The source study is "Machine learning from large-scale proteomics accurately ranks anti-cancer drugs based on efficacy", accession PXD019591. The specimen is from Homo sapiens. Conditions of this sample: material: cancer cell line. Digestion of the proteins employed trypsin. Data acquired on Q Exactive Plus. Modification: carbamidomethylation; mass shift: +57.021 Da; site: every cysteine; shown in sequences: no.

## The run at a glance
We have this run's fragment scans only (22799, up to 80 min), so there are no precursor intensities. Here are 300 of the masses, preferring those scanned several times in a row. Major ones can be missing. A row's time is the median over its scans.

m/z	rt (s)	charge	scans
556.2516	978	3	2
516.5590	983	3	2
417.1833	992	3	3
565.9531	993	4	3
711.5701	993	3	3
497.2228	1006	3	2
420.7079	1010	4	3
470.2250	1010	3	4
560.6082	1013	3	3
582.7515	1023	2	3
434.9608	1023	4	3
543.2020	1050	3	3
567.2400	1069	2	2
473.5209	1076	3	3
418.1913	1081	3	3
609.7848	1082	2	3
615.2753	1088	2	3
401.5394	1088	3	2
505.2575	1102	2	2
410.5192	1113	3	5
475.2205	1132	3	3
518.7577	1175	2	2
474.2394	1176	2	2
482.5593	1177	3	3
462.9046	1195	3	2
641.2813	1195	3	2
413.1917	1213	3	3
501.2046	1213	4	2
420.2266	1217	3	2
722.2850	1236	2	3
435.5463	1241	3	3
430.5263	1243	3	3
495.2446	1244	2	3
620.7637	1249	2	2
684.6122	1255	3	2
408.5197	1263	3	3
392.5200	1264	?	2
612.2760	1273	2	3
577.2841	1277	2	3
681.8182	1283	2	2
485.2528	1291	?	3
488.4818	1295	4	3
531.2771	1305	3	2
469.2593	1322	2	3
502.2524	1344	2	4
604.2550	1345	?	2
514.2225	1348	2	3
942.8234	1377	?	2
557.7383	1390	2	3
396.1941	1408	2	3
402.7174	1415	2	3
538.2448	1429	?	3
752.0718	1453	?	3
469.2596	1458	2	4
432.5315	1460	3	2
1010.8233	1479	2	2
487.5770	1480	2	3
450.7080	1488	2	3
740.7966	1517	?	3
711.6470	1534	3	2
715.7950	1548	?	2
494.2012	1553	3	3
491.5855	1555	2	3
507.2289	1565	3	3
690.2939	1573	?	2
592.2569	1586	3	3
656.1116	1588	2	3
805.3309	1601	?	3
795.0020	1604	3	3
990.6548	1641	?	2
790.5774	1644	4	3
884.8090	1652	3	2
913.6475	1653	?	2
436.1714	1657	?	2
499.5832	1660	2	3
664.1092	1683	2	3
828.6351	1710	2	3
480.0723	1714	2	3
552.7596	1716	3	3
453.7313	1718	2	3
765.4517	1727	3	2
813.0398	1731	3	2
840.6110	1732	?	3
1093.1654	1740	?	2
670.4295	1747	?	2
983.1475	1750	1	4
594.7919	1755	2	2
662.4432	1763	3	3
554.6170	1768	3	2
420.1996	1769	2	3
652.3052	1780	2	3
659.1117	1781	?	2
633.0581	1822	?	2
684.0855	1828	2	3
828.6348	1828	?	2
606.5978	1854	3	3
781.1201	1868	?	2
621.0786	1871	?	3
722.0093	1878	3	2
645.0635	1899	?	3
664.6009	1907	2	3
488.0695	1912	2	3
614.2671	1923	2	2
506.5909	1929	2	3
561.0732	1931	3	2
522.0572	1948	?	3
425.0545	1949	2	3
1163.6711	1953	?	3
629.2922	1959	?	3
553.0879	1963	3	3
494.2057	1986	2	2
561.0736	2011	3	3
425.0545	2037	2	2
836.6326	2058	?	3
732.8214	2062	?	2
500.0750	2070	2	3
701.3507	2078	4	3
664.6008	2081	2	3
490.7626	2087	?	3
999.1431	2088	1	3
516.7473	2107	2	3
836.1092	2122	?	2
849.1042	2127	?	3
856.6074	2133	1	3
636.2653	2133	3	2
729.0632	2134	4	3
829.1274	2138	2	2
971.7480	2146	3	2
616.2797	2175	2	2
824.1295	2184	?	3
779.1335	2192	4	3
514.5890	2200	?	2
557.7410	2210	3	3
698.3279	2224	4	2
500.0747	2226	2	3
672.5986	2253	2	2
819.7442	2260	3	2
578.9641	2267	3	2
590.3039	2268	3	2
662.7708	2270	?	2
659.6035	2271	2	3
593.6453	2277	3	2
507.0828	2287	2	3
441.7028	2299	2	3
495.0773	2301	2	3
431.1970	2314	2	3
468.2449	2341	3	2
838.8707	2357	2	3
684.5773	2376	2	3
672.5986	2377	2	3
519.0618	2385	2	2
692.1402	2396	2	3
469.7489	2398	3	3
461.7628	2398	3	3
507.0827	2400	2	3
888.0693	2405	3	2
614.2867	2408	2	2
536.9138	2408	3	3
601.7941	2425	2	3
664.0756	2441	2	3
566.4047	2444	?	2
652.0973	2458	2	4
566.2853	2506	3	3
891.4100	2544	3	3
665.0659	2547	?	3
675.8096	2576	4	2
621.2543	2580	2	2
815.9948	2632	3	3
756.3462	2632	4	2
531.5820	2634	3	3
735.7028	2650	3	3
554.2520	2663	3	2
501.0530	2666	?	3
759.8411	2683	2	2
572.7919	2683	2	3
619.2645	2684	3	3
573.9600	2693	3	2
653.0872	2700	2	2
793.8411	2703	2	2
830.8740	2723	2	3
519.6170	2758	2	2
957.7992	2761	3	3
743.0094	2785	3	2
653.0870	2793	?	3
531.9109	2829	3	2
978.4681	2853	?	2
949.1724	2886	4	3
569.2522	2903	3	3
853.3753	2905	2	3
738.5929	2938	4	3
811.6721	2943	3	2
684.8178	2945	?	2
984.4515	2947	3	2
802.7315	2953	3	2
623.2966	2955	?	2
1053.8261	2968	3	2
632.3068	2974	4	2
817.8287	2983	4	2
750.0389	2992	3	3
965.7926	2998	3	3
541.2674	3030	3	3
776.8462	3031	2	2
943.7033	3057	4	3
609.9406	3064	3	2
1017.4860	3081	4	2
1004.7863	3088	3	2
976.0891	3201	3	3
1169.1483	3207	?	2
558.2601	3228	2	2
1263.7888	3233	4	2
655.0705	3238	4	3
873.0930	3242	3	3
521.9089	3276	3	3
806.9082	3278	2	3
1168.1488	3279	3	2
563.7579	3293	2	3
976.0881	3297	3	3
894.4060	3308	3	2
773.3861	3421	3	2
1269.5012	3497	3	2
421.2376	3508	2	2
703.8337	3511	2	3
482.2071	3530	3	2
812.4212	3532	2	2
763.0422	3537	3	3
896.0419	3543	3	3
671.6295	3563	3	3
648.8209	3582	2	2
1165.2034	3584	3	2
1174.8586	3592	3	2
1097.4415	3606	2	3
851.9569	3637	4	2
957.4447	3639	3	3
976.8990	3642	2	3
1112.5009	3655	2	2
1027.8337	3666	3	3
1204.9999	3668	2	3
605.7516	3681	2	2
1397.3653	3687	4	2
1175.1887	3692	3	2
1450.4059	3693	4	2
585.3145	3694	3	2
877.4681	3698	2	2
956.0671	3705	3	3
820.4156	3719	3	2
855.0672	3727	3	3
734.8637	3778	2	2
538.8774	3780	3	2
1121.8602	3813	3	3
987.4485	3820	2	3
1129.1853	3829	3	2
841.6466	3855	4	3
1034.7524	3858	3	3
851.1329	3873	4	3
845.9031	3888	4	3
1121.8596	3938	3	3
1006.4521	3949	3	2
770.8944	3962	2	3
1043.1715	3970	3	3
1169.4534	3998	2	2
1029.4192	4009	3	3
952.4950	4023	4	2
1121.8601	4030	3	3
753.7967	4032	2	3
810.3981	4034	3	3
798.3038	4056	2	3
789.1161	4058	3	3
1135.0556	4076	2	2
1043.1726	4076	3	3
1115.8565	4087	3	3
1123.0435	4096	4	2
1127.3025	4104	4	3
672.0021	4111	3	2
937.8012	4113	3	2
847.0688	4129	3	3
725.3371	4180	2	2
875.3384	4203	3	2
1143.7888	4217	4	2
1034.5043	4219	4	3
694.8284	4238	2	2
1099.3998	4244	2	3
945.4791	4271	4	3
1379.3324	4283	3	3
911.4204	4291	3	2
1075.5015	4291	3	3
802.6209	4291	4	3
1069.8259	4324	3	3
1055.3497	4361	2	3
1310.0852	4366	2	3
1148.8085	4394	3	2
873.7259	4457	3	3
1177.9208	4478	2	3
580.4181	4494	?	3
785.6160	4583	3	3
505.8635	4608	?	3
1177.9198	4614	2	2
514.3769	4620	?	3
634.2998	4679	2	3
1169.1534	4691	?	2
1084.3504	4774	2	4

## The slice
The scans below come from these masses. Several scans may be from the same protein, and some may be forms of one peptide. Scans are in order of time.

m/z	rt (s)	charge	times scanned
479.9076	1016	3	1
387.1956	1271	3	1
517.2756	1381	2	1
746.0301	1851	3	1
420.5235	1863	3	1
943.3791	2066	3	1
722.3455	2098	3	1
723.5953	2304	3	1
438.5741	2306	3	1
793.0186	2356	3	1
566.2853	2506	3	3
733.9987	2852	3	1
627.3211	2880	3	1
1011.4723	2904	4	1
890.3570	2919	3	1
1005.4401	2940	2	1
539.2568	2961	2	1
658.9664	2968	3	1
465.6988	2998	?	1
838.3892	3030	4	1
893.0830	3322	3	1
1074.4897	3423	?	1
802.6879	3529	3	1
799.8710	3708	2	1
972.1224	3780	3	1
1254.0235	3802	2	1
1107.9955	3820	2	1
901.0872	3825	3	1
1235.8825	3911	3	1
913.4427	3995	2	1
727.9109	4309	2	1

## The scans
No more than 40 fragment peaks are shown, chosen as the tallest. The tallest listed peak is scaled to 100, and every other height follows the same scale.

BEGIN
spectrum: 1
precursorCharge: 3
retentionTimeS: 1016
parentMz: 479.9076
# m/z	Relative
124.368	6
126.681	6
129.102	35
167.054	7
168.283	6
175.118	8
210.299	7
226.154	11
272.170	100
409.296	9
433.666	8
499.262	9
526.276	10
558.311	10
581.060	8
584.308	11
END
Annotation: y1 = 175.118, b2 = 226.154, y2 = 272.170
Rank 1: KPTSAKPSSTT[Phospho]PR
Match confidence: toss-up, 50%
Alternatives: KPTSAKPS[Phospho]STTPR, long shot, 15%; KPTSAKPSS[Phospho]TTPR, long shot, 10%; KPTSAKPSST[Phospho]TPR, long shot, 5%
The doubt is over which residue is modified.
From: Microtubule-associated protein 4 (MAP4, P27816), if the peptide is right

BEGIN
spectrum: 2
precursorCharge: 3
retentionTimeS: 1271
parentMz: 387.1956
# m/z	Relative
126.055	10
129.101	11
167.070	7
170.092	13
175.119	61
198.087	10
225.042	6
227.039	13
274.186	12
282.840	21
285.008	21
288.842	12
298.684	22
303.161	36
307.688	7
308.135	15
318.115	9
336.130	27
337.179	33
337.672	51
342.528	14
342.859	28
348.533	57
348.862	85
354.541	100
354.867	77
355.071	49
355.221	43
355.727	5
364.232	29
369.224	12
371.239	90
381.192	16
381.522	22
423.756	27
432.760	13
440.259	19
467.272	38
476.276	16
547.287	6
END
Annotation: y1 = 175.119, b2-H2O = 198.087, y2 = 274.186, y5-H3PO4(2+) = 298.684, b5-NH3(2+) = 303.161, b3-NH3 = 336.130, parent-H3PO4(3+) = 354.541, y6-H3PO4(2+) = 355.221, y3 = 371.239, parent-H2O(3+) = 381.192, parent-NH3(3+) = 381.522, y7-H3PO4(2+) = 423.756, y4-H3PO4 = 440.259, y8-H3PO4(2+) = 467.272
Rank 1: QSHLRS[Phospho]PVR
Match confidence: very likely, 95%
From: Mitotic deacetylase-associated SANT domain protein (MIDEAS, Q6PJG2)

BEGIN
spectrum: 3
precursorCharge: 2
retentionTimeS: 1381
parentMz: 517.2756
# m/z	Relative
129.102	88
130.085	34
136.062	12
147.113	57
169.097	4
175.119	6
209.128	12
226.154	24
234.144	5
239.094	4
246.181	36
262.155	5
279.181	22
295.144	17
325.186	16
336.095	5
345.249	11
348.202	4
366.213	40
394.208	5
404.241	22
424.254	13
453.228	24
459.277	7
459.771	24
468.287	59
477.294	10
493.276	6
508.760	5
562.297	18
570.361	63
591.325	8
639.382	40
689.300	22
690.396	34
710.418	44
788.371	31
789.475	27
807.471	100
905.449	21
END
Annotation: y1-H2O = 129.102, y1-NH3 = 130.085, y1 = 147.113, int. PA = 169.097, b2-NH3 = 209.128, b2 = 226.154, y2 = 246.181, b3-H2O = 279.181, int. PQV = 325.186, int. PAS[Phospho] = 336.095, y3 = 345.249, b4-H3PO4 = 366.213, y8-H3PO4(2+) = 404.241, int. PQVV = 424.254, y8(2+) = 453.228, parent-H3PO4(2+) = 468.287, parent-NH3(2+) = 508.760, y5 = 570.361, b6-H3PO4 = 591.325, y6-H3PO4 = 639.382, b6 = 689.300, b7-H3PO4 = 690.396, y7-H3PO4 = 710.418, b7 = 788.371, y8-H3PO4 = 807.471, y8 = 905.449
Rank 1: KPAS[Phospho]PQVVK
Match confidence: near certain, 99%
From: G protein-regulated inducer of neurite outgrowth 3 (GPRIN3, Q6ZVF9)

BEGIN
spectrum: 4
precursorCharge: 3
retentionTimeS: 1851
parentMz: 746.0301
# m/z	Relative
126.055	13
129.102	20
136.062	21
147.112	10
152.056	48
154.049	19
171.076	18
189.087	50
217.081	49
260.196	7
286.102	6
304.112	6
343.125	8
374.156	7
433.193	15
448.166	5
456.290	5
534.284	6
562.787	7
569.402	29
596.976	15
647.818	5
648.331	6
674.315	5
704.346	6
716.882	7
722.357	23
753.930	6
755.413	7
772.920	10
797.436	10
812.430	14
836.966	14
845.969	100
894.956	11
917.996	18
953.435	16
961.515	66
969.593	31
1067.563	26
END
Annotation: y1-H2O = 129.102, y1 = 147.112, a2 = 189.087, b2 = 217.081, y2 = 260.196, b3-H2O = 286.102, b3 = 304.112, b4-H2O = 343.125, b5 = 448.166, y9(2+) = 534.284, y5 = 569.402, y15-H3PO4(2+) = 753.930, y16-H3PO4(2+) = 797.436, y17-H3PO4(2+) = 845.969, y17(2+) = 894.956, y19-H3PO4(2+) = 917.996, y20-H3PO4(2+) = 961.515, y9-H3PO4 = 969.593, y9 = 1067.563
Rank 1: SESGSPSAGGHSKPPHS[Phospho]PLVLK
Match confidence: very likely, 90%
From: Myc proto-oncogene protein (MYC, P01106)

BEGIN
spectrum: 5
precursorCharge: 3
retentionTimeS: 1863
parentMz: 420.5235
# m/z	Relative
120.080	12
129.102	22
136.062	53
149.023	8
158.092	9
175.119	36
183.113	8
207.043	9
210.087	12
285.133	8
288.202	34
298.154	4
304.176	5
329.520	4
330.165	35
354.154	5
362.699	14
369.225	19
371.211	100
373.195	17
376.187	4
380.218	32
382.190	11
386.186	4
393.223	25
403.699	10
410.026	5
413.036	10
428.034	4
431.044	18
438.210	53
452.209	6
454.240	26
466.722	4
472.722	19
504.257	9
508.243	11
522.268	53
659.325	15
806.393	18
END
Annotation: immonium F = 120.080, y1-NH3 = 158.092, y1 = 175.119, b2-NH3 = 183.113, y5(2+) = 330.165, y3 = 393.223, y6(2+) = 403.699, y7-H3PO4(2+) = 438.210, y4-H2O = 504.257, y4 = 522.268, y5 = 659.325, y6 = 806.393
Rank 1: KASS[Phospho]FHEFAR
Match confidence: very likely, 85%
Alternatives: KAS[Phospho]SFHEFAR, long shot, 15%
The doubt is over which residue is modified.
From: TBC1 domain family member 22B (TBC1D22B, Q9NU19)

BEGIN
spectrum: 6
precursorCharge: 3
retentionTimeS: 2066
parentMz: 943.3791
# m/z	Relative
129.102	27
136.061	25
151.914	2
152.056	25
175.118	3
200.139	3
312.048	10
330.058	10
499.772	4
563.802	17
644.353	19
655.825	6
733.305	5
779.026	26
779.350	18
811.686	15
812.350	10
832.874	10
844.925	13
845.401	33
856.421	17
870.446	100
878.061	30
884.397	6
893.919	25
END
Annotation: y1 = 175.118, b2 = 200.139, y9(2+) = 499.772, y11(2+) = 563.802, y6 = 644.353, y13-H3PO4(2+) = 655.825, y17-H3PO4(2+) = 856.421, y8 = 870.446
Rank 1: KAPS[Phospho]AS[Phospho]DSDSKADS[Phospho]DGAKPEPVAMAR
Match confidence: long shot, 30%
Alternatives: KAPS[Phospho]ASDS[Phospho]DSKADS[Phospho]DGAKPEPVAMAR, long shot, 20%; KAPSAS[Phospho]DS[Phospho]DSKADS[Phospho]DGAKPEPVAMAR, long shot, 20%
The doubt is over which residue is modified.
From: Hepatoma-derived growth factor-related protein 2 (HDGFL2, Q7Z4V5), if the peptide is right

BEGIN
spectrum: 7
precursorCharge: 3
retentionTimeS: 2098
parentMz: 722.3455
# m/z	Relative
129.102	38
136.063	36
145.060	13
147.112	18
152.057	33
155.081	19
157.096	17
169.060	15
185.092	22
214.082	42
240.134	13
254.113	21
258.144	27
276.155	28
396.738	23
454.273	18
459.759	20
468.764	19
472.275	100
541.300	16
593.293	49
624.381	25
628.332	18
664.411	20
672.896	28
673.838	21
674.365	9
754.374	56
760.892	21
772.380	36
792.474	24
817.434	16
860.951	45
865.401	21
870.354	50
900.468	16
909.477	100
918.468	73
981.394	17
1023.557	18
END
Annotation: y1-H2O = 129.102, b2 = 145.060, y1 = 147.112, b3-H2O = 214.082, y2-H2O = 258.144, y2 = 276.155, int. PSIR = 454.273, y4 = 472.275, y5-H3PO4 = 541.300, y6-H3PO4 = 628.332, int. PSIRPI = 664.411, y8-H3PO4 = 772.380, y8 = 870.354, y9-NH3 = 981.394, b10 = 1023.557
Rank 1: GSSPSIRPIQGSQGSSS[Phospho]PVEK
Match confidence: very likely, 85%
Alternatives: GSSPSIRPIQGSQGSS[Phospho]SPVEK, long shot, 5%
The doubt is over which residue is modified.
From: Ubiquitin carboxyl-terminal hydrolase BAP1 (BAP1, Q92560)

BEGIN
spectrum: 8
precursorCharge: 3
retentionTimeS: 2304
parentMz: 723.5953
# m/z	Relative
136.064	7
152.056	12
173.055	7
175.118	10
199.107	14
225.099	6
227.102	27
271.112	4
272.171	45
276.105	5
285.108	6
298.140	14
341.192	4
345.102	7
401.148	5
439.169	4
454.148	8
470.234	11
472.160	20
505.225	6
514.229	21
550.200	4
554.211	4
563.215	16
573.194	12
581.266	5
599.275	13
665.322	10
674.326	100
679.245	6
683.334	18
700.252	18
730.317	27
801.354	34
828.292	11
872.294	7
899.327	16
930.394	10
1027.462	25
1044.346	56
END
Annotation: int. GD = 173.055, y1 = 175.118, int. PE-CO = 199.107, b2 = 225.099, int. PE = 227.102, y2 = 272.171, b5-H2O(2+) = 276.105, b5(2+) = 285.108, int. PEA = 298.140, y3-H3PO4 = 341.192, int. GDGD = 345.102, int. PMGD = 401.148, y3 = 439.169, b4-H2O = 454.148, y4-H3PO4 = 470.234, b4 = 472.160, y9-H3PO4(2+) = 514.229, y4-H2O = 550.200, y9-H2O(2+) = 554.211, y9(2+) = 563.215, int. PMGDGD = 573.194, y5-H3PO4 = 599.275, y5-H2O = 679.245, b6 = 700.252, y6-H3PO4 = 730.317, y7-H3PO4 = 801.354, y6 = 828.292, b8 = 872.294, y7 = 899.327, y8-H3PO4 = 930.394, b10 = 1044.346
Rank 1: HSCSPMGDGDPEAMEES[Phospho]PR
Match confidence: near certain, 99%
From: Ubiquitin carboxyl-terminal hydrolase 36 (USP36, Q9P275)

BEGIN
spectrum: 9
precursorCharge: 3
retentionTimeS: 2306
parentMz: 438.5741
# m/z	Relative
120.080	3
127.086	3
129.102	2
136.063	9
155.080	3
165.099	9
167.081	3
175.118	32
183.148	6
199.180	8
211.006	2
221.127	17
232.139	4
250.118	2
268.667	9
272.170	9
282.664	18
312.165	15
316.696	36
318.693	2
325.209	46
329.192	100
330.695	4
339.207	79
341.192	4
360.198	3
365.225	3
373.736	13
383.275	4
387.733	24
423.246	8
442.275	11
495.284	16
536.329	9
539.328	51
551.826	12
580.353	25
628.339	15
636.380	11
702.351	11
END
Annotation: int. PG-CO = 127.086, int. PG = 155.080, y3(2+) = 165.099, y1 = 175.118, a2 = 199.180, y2 = 232.139, y3-NH3 = 312.165, y6(2+) = 318.693, y3 = 329.192, b6-H3PO4(2+) = 339.207, b3 = 383.275, b7-H3PO4(2+) = 387.733, y4 = 442.275, y9-H3PO4(2+) = 495.284, y5 = 539.328, y10-H3PO4(2+) = 551.826, b5-H3PO4 = 580.353, y6 = 636.380
Rank 1: LLRQS[Phospho]PPLPGR
Match confidence: near certain, 99%
From: Palmitoyltransferase ZDHHC5 (ZDHHC5, Q9C0B5)

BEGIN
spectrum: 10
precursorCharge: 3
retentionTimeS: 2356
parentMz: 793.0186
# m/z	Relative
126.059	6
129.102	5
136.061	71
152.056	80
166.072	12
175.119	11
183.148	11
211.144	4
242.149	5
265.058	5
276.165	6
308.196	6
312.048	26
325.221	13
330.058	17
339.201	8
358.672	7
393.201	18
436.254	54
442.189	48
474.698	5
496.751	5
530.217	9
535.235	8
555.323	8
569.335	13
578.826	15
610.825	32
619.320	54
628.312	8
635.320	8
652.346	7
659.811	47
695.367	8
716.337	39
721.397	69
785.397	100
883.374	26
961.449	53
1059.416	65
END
Annotation: y1 = 175.119, int. PL-CO = 183.148, int. PL = 211.144, b2 = 242.149, int. PS[Phospho] = 265.058, y2 = 276.165, int. PPL = 308.196, int. PLQ = 339.201, y7-H3PO4(2+) = 393.201, int. QPPL = 436.254, y7(2+) = 442.189, b8(2+) = 530.217, y5-CH4SO = 555.323, y11-H3PO4(2+) = 610.825, y5 = 619.320, b5 = 635.320, y11(2+) = 659.811, y7-H3PO4 = 785.397, y7 = 883.374, b8-H3PO4 = 961.449, b8 = 1059.416
Rank 1: LQQQHS[Phospho]EQPPLQPS[Phospho]PVM[Oxidation]TR
Match confidence: very likely, 90%
From: Torsin-1A-interacting protein 1 (TOR1AIP1, Q5JTV8)

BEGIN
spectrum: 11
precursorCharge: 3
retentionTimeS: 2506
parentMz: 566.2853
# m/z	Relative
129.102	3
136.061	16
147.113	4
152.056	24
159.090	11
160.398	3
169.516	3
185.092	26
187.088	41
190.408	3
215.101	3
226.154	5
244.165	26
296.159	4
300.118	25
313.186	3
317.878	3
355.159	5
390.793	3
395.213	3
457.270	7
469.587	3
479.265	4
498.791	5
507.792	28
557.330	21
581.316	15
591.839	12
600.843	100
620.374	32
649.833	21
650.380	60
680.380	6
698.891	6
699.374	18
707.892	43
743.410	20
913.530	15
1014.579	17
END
Annotation: y1-H2O = 129.102, y1 = 147.113, b2 = 185.092, int. DV = 215.101, y2-H2O = 226.154, y2 = 244.165, b3 = 300.118, y3-H3PO4 = 313.186, int. THR = 395.213, y8-H3PO4(2+) = 457.270, y9-H3PO4(2+) = 507.792, y10-H3PO4(2+) = 557.330, y11-H3PO4(2+) = 600.843, y6-H3PO4 = 620.374, y11(2+) = 649.833, y12-H3PO4(2+) = 650.380, y12(2+) = 699.374, y13-H3PO4(2+) = 707.892, y14-H3PO4(2+) = 743.410, y8-H3PO4 = 913.530, y9-H3PO4 = 1014.579
Rank 1: [Acetyl]-AADVSVTHRPPLS[Phospho]PK
Match confidence: near certain, 99%
From: Isoform 2 of Ribonucleoprotein PTB-binding 1 (RAVER1, Q8IY67-2) (or a close relative)

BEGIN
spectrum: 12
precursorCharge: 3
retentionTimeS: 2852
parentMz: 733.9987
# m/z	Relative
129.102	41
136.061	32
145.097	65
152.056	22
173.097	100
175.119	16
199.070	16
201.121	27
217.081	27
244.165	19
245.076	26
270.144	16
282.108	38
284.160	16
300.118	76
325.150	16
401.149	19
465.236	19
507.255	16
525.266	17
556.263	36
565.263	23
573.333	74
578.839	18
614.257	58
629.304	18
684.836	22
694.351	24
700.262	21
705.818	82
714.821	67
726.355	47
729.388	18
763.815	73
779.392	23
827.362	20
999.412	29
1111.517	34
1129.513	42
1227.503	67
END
Annotation: y1-H2O = 129.102, a2 = 145.097, int. PSD-H2O = 282.108, int. PSD = 300.118, int. DPMG = 401.149, y12-H3PO4(2+) = 565.263, y6 = 573.333, y12(2+) = 614.257, y15-H3PO4(2+) = 714.821, y8-H3PO4 = 729.388, y15(2+) = 763.815, y8 = 827.362, y10 = 999.412, y12 = 1227.503
Rank 1: TATSLSLPSDPMGDSS[Phospho]PGSGKK
Match confidence: toss-up, 50%
Alternatives: TATSLSLPSDPMGDS[Phospho]SPGSGKK, long shot, 5%
The doubt is over which residue is modified.
From: G protein-regulated inducer of neurite outgrowth 3 (GPRIN3, Q6ZVF9), if the peptide is right

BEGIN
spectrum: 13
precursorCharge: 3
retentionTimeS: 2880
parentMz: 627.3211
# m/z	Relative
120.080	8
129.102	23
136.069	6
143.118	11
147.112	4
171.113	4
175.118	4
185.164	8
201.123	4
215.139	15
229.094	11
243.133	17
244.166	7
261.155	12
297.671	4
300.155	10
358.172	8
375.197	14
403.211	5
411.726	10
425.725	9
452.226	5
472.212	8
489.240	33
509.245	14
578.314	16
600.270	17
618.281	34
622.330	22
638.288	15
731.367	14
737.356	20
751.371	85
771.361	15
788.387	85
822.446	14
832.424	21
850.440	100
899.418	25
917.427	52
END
Annotation: y1-H2O = 129.102, int. GI-CO = 143.118, y1 = 147.112, int. GI = 171.113, b2 = 201.123, int. IE-CO = 215.139, int. NN = 229.094, int. IE = 243.133, y2 = 261.155, int. GIE = 300.155, y3-NH3 = 358.172, y3 = 375.197, b8(2+) = 425.725, b4 = 452.226, y4-NH3 = 472.212, y4 = 489.240, b5 = 509.245, y5-H2O = 600.270, y5 = 618.281, b6 = 622.330, y6 = 731.367, b7 = 751.371, y7-NH3 = 771.361, y7 = 788.387, a8 = 822.446, b8-H2O = 832.424, b8 = 850.440, y8-H2O = 899.418, y8 = 917.427
Rank 1: LSHNGIEVIEGLENNNK
Match confidence: near certain, 99%
From: Protein phosphatase 1 regulatory subunit 7 (PPP1R7, Q15435)

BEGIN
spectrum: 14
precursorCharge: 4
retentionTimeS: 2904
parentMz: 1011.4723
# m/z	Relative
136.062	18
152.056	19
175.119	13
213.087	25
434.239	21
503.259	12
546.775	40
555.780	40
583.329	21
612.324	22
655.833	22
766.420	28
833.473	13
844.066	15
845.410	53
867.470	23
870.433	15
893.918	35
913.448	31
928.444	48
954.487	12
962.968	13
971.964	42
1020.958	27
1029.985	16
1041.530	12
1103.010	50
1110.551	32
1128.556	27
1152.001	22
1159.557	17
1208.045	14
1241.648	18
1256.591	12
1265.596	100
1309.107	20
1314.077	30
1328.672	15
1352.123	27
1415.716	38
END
Annotation: y1 = 175.119, int. PD = 213.087, b8(2+) = 434.239, b11-H2O(2+) = 555.780, y5 = 583.329, b12-H2O(2+) = 612.324, b13-H2O(2+) = 655.833, b7 = 766.420, y7 = 833.473, y14(2+) = 845.410, b8 = 867.470, y16-H3PO4(2+) = 928.444, b9 = 954.487, y17-H3PO4(2+) = 971.964, y17(2+) = 1020.958, b10 = 1041.530, y19-H3PO4(2+) = 1103.010, b11-H2O = 1110.551, b11 = 1128.556, y19(2+) = 1152.001, y20-H3PO4(2+) = 1159.557, b12 = 1241.648, y22-H3PO4(2+) = 1265.596, y23-H3PO4(2+) = 1309.107, b13 = 1328.672, b14 = 1415.716
Rank 1: RPPSQSLTSSSLSSPDIFDSPS[Phospho]PEEDKEEHISLAHR
Match confidence: very likely, 85%
From: SH3 domain-containing kinase-binding protein 1 (SH3KBP1, Q96B97)

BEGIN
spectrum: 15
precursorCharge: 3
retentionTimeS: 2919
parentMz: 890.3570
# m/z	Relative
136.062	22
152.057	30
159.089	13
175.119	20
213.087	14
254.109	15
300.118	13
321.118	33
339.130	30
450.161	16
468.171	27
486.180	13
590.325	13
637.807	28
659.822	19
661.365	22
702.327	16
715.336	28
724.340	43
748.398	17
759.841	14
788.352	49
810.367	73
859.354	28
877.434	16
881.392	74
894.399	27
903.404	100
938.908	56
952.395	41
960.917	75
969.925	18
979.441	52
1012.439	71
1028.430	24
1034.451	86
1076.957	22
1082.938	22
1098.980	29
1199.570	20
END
Annotation: immonium W = 159.089, y1 = 175.119, b5-H2O = 486.180, y6 = 590.325, y13-H3PO4(2+) = 659.822, y7 = 661.365, y14-H3PO4(2+) = 724.340, y16-H3PO4(2+) = 810.367, y16(2+) = 859.354, y9 = 877.434, y17-H3PO4(2+) = 903.404, y17(2+) = 952.395, y18-H3PO4(2+) = 960.917, y19-H3PO4(2+) = 1034.451, y20-H3PO4(2+) = 1098.980
Rank 1: EGSTEFDWGDETS[Phospho]RDSEASSVAAR
Match confidence: toss-up, 55%
Alternatives: EGSTEFDWGDET[Phospho]SRDSEASSVAAR, long shot, 30%; EGSTEFDWGDETSRDS[Phospho]EASSVAAR, long shot, 5%
The doubt is over which residue is modified.
From: Protein capicua homolog (CIC, Q96RK0)

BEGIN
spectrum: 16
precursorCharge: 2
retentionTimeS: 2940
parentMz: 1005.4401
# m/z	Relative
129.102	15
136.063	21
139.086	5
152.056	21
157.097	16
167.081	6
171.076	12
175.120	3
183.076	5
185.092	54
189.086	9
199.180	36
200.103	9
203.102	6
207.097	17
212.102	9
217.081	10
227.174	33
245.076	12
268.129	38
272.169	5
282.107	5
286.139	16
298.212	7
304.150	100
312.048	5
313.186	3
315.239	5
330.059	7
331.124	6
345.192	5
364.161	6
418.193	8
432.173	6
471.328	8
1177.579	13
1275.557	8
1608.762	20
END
Annotation: int. PS-CO = 157.097, int. PS-H2O = 167.081, int. PS = 185.092, y2-H2O = 189.086, a2 = 199.180, int. AQ = 200.103, int. TT = 203.102, y2 = 207.097, int. NP = 212.102, int. TD = 217.081, b2 = 227.174, y3-H2O = 286.139, b3 = 298.212, y3 = 304.150, int. IAQ = 313.186, int. TDN = 331.124, y4 = 418.193, int. TTDN = 432.173, b10-H3PO4 = 1177.579, b10 = 1275.557, b14-H3PO4 = 1608.762
Rank 1: IIAQFS[Phospho]KDYETTDNPST
Match confidence: very likely, 85%
From: NHS-like protein 2 (NHSL2, Q5HYW2)

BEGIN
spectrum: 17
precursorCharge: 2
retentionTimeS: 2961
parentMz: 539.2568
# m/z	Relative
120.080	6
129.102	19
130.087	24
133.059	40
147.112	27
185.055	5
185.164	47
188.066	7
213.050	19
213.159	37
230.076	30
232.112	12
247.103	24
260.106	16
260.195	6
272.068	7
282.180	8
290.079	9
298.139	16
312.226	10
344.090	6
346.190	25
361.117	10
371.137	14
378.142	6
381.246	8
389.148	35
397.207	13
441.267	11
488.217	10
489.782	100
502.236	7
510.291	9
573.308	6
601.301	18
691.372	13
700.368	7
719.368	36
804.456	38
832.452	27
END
Annotation: y1 = 133.059, a2 = 185.164, b2 = 213.159, y2-NH3 = 230.076, y2 = 247.103, b3 = 312.226, y3-NH3 = 361.117, int. VEC-H2O = 371.137, y3 = 378.142, int. VEC = 389.148, b4 = 441.267, int. VVEC = 488.217, b5 = 601.301, b6 = 700.368
Rank 1: LVVECVMNN
Match confidence: near certain, 99%
From: Fatty acid-binding protein 5 (FABP5, Q01469)

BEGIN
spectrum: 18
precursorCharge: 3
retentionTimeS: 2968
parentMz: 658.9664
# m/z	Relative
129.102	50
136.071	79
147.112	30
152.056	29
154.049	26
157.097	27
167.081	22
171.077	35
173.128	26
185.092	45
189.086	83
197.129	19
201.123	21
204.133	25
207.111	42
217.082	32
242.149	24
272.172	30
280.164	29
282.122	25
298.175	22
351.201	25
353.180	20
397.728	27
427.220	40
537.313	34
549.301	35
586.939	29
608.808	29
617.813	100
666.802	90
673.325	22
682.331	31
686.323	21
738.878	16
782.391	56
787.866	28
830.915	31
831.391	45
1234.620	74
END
Annotation: y1-H2O = 129.102, y1 = 147.112, int. PS-CO = 157.097, int. PS-H2O = 167.081, int. SL-CO = 173.128, int. PS = 185.092, a2 = 189.086, int. SL = 201.123, y2 = 204.133, b2 = 217.082, int. PSL-H2O = 280.164, int. PSL = 298.175, y3 = 351.201, int. EPSL = 427.220, y5 = 549.301, y15(3+) = 586.939, y11-H3PO4(2+) = 617.813, y11(2+) = 666.802, y12-H3PO4(2+) = 682.331, y13-H3PO4(2+) = 738.878, y14-H3PO4(2+) = 782.391, y13(2+) = 787.866, y15-H3PO4(2+) = 830.915, y11-H3PO4 = 1234.620
Rank 1: SEPSLEPESFRS[Phospho]PTFGK
Match confidence: likely, 70%
Alternatives: SEPSLEPES[Phospho]FRSPTFGK, long shot, 25%
The doubt is over which residue is modified.
From: Palmitoyltransferase ZDHHC5 (ZDHHC5, Q9C0B5)

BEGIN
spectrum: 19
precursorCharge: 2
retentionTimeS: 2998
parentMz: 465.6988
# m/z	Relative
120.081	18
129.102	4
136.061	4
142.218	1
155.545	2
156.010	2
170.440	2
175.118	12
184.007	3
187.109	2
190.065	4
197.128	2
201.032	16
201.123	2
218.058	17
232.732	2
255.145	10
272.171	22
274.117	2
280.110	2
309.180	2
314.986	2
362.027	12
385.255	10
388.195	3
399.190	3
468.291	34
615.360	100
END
Annotation: immonium F = 120.081, y1 = 175.118, a2 = 190.065, b2 = 218.058, y2-NH3 = 255.145, y2 = 272.171, y3 = 385.255, y6-H3PO4(2+) = 388.195, y4-H3PO4 = 468.291, y5-H3PO4 = 615.360
Rank 1: GCFT[Phospho]LPR
Match confidence: near certain, 99%
From: Segment polarity protein dishevelled homolog DVL-3 (DVL3, Q92997)

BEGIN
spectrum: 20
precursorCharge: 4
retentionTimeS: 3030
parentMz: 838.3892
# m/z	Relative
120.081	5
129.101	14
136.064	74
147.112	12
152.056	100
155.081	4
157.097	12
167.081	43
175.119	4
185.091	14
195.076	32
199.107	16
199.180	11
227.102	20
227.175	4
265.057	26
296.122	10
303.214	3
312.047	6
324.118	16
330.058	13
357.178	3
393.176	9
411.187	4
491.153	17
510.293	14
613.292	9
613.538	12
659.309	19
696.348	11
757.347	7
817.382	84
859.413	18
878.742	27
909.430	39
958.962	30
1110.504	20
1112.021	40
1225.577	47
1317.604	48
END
Annotation: y1-H2O = 129.101, y1 = 147.112, int. VG = 157.097, int. PS-H2O = 167.081, int. PS = 185.091, int. PE-CO = 199.107, a2 = 199.180, int. PE = 227.102, b2 = 227.175, int. PS[Phospho] = 265.057, int. PEPS = 411.187, int. PS[Phospho]PE = 491.153, y4 = 510.293, y6 = 696.348, y23(3+) = 817.382, y7 = 859.413, y25(3+) = 878.742, y17(2+) = 909.430, y18(2+) = 958.962, y10 = 1110.504, b21-H2O(2+) = 1112.021, y23(2+) = 1225.577, y25(2+) = 1317.604
Rank 1: LLPS[Phospho]PEPSPEGSYVGQHSQGLGGHYADSYLK
Match confidence: likely, 75%
Alternatives: LLPSPEPS[Phospho]PEGSYVGQHSQGLGGHYADSYLK, long shot, 10%
The doubt is over which residue is modified.
From: Isoform 2 of Ribonucleoprotein PTB-binding 1 (RAVER1, Q8IY67-2)

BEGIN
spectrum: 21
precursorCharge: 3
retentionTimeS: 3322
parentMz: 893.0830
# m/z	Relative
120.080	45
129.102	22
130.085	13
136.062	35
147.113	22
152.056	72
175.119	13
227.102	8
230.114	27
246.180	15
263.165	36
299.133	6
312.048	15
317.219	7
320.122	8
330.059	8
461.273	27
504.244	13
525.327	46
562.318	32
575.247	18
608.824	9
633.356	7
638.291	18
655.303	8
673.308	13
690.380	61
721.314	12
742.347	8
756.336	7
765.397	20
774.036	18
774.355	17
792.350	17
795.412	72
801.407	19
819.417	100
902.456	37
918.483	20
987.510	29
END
Annotation: nothing assigned
Rank 1: unknown

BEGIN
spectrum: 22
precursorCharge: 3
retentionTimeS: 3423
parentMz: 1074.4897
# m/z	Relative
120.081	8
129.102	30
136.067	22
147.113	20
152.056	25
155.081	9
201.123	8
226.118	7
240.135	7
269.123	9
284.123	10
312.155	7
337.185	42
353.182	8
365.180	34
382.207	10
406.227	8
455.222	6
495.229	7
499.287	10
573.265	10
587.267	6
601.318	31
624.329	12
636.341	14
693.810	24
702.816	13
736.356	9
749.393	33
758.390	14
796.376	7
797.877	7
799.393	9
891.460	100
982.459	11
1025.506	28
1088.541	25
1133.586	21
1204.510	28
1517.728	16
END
Annotation: immonium F = 120.081, y1-H2O = 129.102, y1 = 147.113, y2-NH3 = 201.123, b3-NH3 = 284.123, b4-H2O = 382.207, y4 = 406.227, b5 = 499.287, b9(2+) = 573.265, b6 = 636.341, b12-H2O(2+) = 693.810, b12(2+) = 702.816, b7 = 796.376, b8 = 982.459, y10 = 1204.510, b13 = 1517.728
Rank 1: KGDVVHCWYTGTLQDGTVFDT[Phospho]NIQTSAK
Match confidence: toss-up, 55%
Alternatives: KGDVVHCWYTGTLQDGT[Phospho]VFDTNIQTSAK, long shot, 10%; KGDVVHCWYTGT[Phospho]LQDGTVFDTNIQTSAK, long shot, 10%; KGDVVHCWYTGTLQDGTVFDTNIQTS[Phospho]AK, long shot, 5%
The doubt is over which residue is modified.
From: Peptidyl-prolyl cis-trans isomerase FKBP3 (FKBP3, Q00688), if the peptide is right

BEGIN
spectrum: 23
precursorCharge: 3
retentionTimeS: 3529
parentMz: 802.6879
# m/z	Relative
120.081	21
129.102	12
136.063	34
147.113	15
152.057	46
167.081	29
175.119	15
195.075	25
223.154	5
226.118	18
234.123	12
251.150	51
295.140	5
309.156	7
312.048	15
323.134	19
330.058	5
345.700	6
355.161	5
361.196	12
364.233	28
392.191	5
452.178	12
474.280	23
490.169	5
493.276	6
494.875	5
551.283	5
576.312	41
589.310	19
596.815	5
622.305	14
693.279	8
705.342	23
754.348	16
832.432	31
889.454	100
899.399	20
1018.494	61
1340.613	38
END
Annotation: y1 = 175.119, a2 = 223.154, int. PQ = 226.118, b2 = 251.150, int. PQE = 355.161, y2 = 361.196, b3 = 364.233, y3 = 474.280, int. PQPS[Phospho] = 490.169, b4 = 493.276, b5-H3PO4 = 576.312, y4 = 589.310, y11(2+) = 622.305, y13-H3PO4(2+) = 705.342, y7 = 832.432, y8 = 889.454, b7 = 899.399, y9 = 1018.494
Rank 1: LHLET[Phospho]PQPS[Phospho]PQEGGSVDIWR
Match confidence: near certain, 99%
From: Cdc42 effector protein 2 (CDC42EP2, O14613)

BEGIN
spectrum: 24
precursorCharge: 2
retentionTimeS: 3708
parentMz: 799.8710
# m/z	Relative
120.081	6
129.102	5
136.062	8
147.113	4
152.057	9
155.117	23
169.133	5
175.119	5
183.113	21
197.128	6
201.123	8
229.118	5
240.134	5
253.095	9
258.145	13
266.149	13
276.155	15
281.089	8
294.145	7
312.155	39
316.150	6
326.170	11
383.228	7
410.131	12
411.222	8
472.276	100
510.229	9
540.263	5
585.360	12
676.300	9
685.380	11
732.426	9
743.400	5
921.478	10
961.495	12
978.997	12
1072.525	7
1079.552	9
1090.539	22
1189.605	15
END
Annotation: immonium F = 120.081, y1-H2O = 129.102, y1 = 147.113, int. PV-CO = 169.133, b2-H3PO4 = 183.113, int. PV = 197.128, int. EV-CO = 201.123, int. EV = 229.118, a2 = 253.095, y2-H2O = 258.145, y2 = 276.155, b2 = 281.089, b3-H3PO4 = 312.155, int. PVE = 326.170, b3 = 410.131, b4-H3PO4 = 411.222, y4 = 472.276, b5-H3PO4 = 540.263, y5 = 585.360, y6 = 732.426, y8 = 961.495, y9-H2O = 1072.525, y9 = 1090.539, y10 = 1189.605
Rank 1: S[Phospho]IEVENDFLPVEK
Match confidence: near certain, 99%
From: SH3 domain-containing kinase-binding protein 1 (SH3KBP1, Q96B97)

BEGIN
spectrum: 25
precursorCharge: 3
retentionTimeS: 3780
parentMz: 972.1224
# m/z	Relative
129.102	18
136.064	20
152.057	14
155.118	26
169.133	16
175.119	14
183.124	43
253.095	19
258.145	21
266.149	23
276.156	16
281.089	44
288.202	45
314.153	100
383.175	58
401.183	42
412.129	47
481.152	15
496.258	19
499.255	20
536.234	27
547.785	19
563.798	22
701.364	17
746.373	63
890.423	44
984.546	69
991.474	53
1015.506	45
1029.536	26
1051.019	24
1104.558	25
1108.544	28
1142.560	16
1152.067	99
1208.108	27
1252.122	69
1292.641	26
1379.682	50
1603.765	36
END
Annotation: y1-H2O = 129.102, a2 = 253.095, y2-H2O = 258.145, y2 = 276.156, b2 = 281.089, b3-H3PO4 = 314.153, b4-H3PO4 = 401.183, b3 = 412.129, b4-H2O = 481.152, y4 = 536.234, y6 = 746.373, y8 = 890.423, y9 = 991.474, y10 = 1104.558, y22(2+) = 1108.544, y23(2+) = 1152.067, y25(2+) = 1252.122, y12 = 1292.641, y13 = 1379.682, y15 = 1603.765
Rank 1: S[Phospho]LMSISNAGSGLLSHSSTLTGSPIMEEK
Match confidence: near certain, 99%
From: Angiomotin (AMOT, Q4VCS5)

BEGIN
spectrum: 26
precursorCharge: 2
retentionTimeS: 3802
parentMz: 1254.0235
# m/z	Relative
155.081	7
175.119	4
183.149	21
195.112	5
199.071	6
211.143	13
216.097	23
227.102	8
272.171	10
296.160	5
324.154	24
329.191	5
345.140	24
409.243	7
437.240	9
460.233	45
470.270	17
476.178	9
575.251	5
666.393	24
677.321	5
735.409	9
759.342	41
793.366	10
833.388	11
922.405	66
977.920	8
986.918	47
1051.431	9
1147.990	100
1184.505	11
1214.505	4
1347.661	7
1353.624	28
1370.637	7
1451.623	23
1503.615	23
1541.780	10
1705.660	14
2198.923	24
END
Annotation: int. PG = 155.081, y1 = 175.119, a2 = 183.149, int. PP = 195.112, b2 = 211.143, int. PE = 227.102, y2 = 272.171, int. PPE = 324.154, y3 = 329.191, a4 = 409.243, b4 = 437.240, y4 = 460.233, y5 = 575.251, y7 = 759.342, y8 = 922.405, y18-H3PO4(2+) = 986.918, y19-H3PO4(2+) = 1051.431, y10 = 1184.505, y13-H3PO4 = 1503.615, y15-H3PO4 = 1705.660, y20-H3PO4 = 2198.923
Rank 1: LPPEPGLSDSYS[Phospho]FDYPSDMGPR
Match confidence: likely, 65%
Alternatives: LPPEPGLSDS[Phospho]YSFDYPSDMGPR, long shot, 30%
The doubt is over which residue is modified.
From: Isoform 2 of Ribonucleoprotein PTB-binding 1 (RAVER1, Q8IY67-2)

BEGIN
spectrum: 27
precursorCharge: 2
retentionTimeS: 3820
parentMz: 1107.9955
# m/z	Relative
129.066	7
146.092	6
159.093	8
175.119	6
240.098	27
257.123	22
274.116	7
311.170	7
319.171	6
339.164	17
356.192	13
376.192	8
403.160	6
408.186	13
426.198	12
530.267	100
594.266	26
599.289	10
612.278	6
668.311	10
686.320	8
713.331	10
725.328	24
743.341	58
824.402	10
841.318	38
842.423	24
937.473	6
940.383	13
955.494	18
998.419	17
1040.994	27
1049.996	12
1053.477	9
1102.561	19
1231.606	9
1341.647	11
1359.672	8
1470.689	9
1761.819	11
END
Annotation: immonium W = 159.093, y1 = 175.119, b2-NH3 = 240.098, b2 = 257.123, int. SW = 274.116, y3 = 319.171, b3-NH3 = 339.164, b3 = 356.192, y4 = 376.192, int. SWE = 403.160, b4-NH3 = 426.198, y6 = 530.267, y7-H3PO4 = 599.289, b5-NH3 = 612.278, y8-H3PO4 = 686.320, y9-H3PO4 = 743.341, y9 = 841.318, y10 = 940.383, y11-H3PO4 = 955.494, b8-NH3 = 998.419, y11 = 1053.477, y12-H3PO4 = 1102.561, y13-H3PO4 = 1231.606, y14-H3PO4 = 1359.672, y17-H3PO4 = 1761.819
Rank 1: QQVSWEQEFLVGSS[Phospho]PGGSGR
Match confidence: near certain, 98%
From: Spindlin interactor and repressor of chromatin-binding protein (SPINDOC, Q9BUA3)

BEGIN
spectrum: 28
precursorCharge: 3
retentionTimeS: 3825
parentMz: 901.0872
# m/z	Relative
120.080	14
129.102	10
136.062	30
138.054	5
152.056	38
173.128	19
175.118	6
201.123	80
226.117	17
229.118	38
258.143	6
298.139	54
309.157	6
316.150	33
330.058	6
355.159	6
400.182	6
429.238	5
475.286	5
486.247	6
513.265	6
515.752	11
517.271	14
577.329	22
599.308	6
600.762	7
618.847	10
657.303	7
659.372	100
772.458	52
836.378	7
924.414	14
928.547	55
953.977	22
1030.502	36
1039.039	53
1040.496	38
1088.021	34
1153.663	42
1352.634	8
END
Annotation: y1-H2O = 129.102, a2 = 201.123, int. PQ = 226.117, b2 = 229.118, int. SLG = 258.143, b3-H2O = 298.139, b3 = 316.150, int. PSSQ = 400.182, b4 = 429.238, y4 = 475.286, b5 = 486.247, int. PSSQL = 513.265, y11(2+) = 577.329, y12-H3PO4(2+) = 618.847, y6 = 659.372, y7 = 772.458, y9 = 928.547, y20-H3PO4(2+) = 1088.021, y11 = 1153.663
Rank 1: DLSLGLDDS[Phospho]RTNT[Phospho]PQGVLPSSQLK
Match confidence: toss-up, 60%
Alternatives: DLSLGLDDSRT[Phospho]NT[Phospho]PQGVLPSSQLK, long shot, 20%; DLSLGLDDS[Phospho]RT[Phospho]NTPQGVLPSSQLK, long shot, 10%
The doubt is over which residue is modified.
From: Cyclin-dependent kinase 13 (CDK13, Q14004)

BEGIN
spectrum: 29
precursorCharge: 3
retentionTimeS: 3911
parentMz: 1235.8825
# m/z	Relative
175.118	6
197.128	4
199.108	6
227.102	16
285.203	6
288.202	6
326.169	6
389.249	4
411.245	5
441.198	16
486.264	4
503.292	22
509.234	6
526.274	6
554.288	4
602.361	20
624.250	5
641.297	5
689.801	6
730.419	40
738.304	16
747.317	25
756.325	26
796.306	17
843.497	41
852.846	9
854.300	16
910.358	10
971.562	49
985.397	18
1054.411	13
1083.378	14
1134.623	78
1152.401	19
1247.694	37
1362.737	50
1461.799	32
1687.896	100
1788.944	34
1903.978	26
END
Annotation: y1 = 175.118, int. PV = 197.128, int. TP = 199.108, int. PE = 227.102, b2 = 285.203, y2 = 288.202, int. PEV = 326.169, y3 = 389.249, b4-H3PO4 = 411.245, int. PEVD = 441.198, y4-NH3 = 486.264, y4 = 503.292, b5-H3PO4 = 526.274, y5 = 602.361, b5 = 624.250, b6-H3PO4 = 641.297, y6 = 730.419, b7-H3PO4 = 756.325, b15-H3PO4(2+) = 796.306, y7 = 843.497, b16-H3PO4(2+) = 852.846, b7 = 854.300, b17-H3PO4(2+) = 910.358, y8 = 971.562, b10-H3PO4 = 985.397, b10 = 1083.378, y9 = 1134.623, b11-H3PO4 = 1152.401, y10 = 1247.694, y11 = 1362.737, y12 = 1461.799, y14 = 1687.896, y15 = 1788.944, y16 = 1903.978
Rank 1: RKGS[Phospho]DDDGGDS[Phospho]PVQDIDTPEVDLYQLQVNTLR
Match confidence: near certain, 99%
From: Histone deacetylase complex subunit SAP30 (SAP30, O75446)

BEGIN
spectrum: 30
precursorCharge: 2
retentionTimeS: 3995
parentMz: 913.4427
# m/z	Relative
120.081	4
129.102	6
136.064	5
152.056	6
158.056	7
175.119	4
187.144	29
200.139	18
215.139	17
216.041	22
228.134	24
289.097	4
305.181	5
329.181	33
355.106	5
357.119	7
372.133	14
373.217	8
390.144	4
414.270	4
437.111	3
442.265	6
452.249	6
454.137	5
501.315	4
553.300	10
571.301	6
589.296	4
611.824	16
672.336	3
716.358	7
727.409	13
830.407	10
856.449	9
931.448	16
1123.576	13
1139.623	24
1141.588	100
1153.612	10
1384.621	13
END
Annotation: immonium F = 120.081, y1-H2O = 129.102, a2 = 187.144, int. IN-CO = 200.139, b2 = 215.139, immonium Y(ph) = 216.041, int. IN = 228.134, y3 = 305.181, b3 = 329.181, int. LY[Phospho] = 357.119, a4 = 414.270, b4 = 442.265, y4 = 452.249, y5 = 553.300, y10(2+) = 571.301, int. PLTNY = 589.296, y6 = 716.358, y7 = 830.407, y8 = 931.448, y10-H2O = 1123.576, y10 = 1141.588, y11 = 1384.621
Rank 1: TINLY[Phospho]PLTNYTFGTK
Match confidence: near certain, 99%
From: Cleavage and polyadenylation specificity factor subunit 5 (NUDT21, O43809)

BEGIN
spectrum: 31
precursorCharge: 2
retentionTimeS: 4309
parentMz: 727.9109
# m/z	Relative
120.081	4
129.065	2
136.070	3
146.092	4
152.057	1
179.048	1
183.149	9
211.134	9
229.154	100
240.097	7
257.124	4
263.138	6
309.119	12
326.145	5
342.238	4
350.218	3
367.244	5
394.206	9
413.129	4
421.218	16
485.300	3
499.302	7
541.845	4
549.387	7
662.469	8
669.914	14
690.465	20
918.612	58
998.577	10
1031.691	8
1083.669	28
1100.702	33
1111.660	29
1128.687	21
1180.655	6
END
Annotation: y2 = 229.154, b2-NH3 = 240.097, b2 = 257.124, b3-H3PO4 = 326.145, y3 = 342.238, int. PLR = 367.244, int. PLRPII = 690.465, y8 = 918.612, y9 = 1031.691, b10-H3PO4 = 1128.687
Rank 1: QQS[Phospho]LPLRPIIPL
Match confidence: very likely, 85%
From: TBC1 domain family member 22B (TBC1D22B, Q9NU19)

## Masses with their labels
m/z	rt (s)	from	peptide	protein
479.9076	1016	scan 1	KPTSAKPSSTT[Phospho]PR (uncertain)	MAP4, if the peptide is right
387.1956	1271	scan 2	QSHLRS[Phospho]PVR	MIDEAS
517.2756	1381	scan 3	KPAS[Phospho]PQVVK	GPRIN3
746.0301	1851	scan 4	SESGSPSAGGHSKPPHS[Phospho]PLVLK	MYC
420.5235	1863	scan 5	KASS[Phospho]FHEFAR (site uncertain)	TBC1D22B
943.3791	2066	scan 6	KAPS[Phospho]AS[Phospho]DSDSKADS[Phospho]DGAKPEPVAMAR (only a guess)	HDGFL2, if the peptide is right
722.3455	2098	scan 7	GSSPSIRPIQGSQGSSS[Phospho]PVEK (site uncertain)	BAP1
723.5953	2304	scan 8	HSCSPMGDGDPEAMEES[Phospho]PR	USP36
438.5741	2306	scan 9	LLRQS[Phospho]PPLPGR	ZDHHC5
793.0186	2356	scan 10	LQQQHS[Phospho]EQPPLQPS[Phospho]PVM[Oxidation]TR	TOR1AIP1
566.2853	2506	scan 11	[Acetyl]-AADVSVTHRPPLS[Phospho]PK	RAVER1 (or a close relative)
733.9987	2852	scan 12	TATSLSLPSDPMGDSS[Phospho]PGSGKK (uncertain)	GPRIN3, if the peptide is right
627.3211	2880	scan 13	LSHNGIEVIEGLENNNK	PPP1R7
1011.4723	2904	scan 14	RPPSQSLTSSSLSSPDIFDSPS[Phospho]PEEDKEEHISLAHR	SH3KBP1
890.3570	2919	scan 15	EGSTEFDWGDETS[Phospho]RDSEASSVAAR (site uncertain)	CIC
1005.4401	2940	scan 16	IIAQFS[Phospho]KDYETTDNPST	NHSL2
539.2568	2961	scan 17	LVVECVMNN	FABP5
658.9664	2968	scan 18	SEPSLEPESFRS[Phospho]PTFGK (site uncertain)	ZDHHC5
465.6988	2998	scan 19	GCFT[Phospho]LPR	DVL3
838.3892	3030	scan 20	LLPS[Phospho]PEPSPEGSYVGQHSQGLGGHYADSYLK (site uncertain)	RAVER1
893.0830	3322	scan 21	unassigned	-
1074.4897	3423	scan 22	KGDVVHCWYTGTLQDGTVFDT[Phospho]NIQTSAK (uncertain)	FKBP3, if the peptide is right
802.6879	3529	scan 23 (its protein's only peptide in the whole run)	LHLET[Phospho]PQPS[Phospho]PQEGGSVDIWR	CDC42EP2 (rests on one peptide)
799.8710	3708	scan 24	S[Phospho]IEVENDFLPVEK	SH3KBP1
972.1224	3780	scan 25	S[Phospho]LMSISNAGSGLLSHSSTLTGSPIMEEK	AMOT
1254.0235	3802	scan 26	LPPEPGLSDSYS[Phospho]FDYPSDMGPR (site uncertain)	RAVER1
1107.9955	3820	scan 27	QQVSWEQEFLVGSS[Phospho]PGGSGR	SPINDOC
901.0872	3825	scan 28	DLSLGLDDS[Phospho]RTNT[Phospho]PQGVLPSSQLK (site uncertain)	CDK13
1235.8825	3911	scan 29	RKGS[Phospho]DDDGGDS[Phospho]PVQDIDTPEVDLYQLQVNTLR	SAP30
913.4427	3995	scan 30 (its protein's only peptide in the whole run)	TINLY[Phospho]PLTNYTFGTK	NUDT21 (rests on one peptide)
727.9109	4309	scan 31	QQS[Phospho]LPLRPIIPL	TBC1D22B

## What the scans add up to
- Scans 5 and 31: 2 peptides of TBC1 domain family member 22B (TBC1D22B, Q9NU19). These scans cover residues 55-64 and 152-163 of its 505 residues.
- Scans 9 and 18: 2 peptides of Palmitoyltransferase ZDHHC5 (ZDHHC5, Q9C0B5). These scans cover residues 398-414 and 550-560 of its 715 residues.
- Scans 11, 20 and 26: 3 peptides of Isoform 2 of Ribonucleoprotein PTB-binding 1 (RAVER1, Q8IY67-2). These scans cover residues 2-16, 574-595 and 704-734 of its 739 residues. 1 of the peptides could also come from a close relative.
- Scans 14 and 24: 2 peptides of SH3 domain-containing kinase-binding protein 1 (SH3KBP1, Q96B97). These scans cover residues 230-242 and 490-525 of its 665 residues.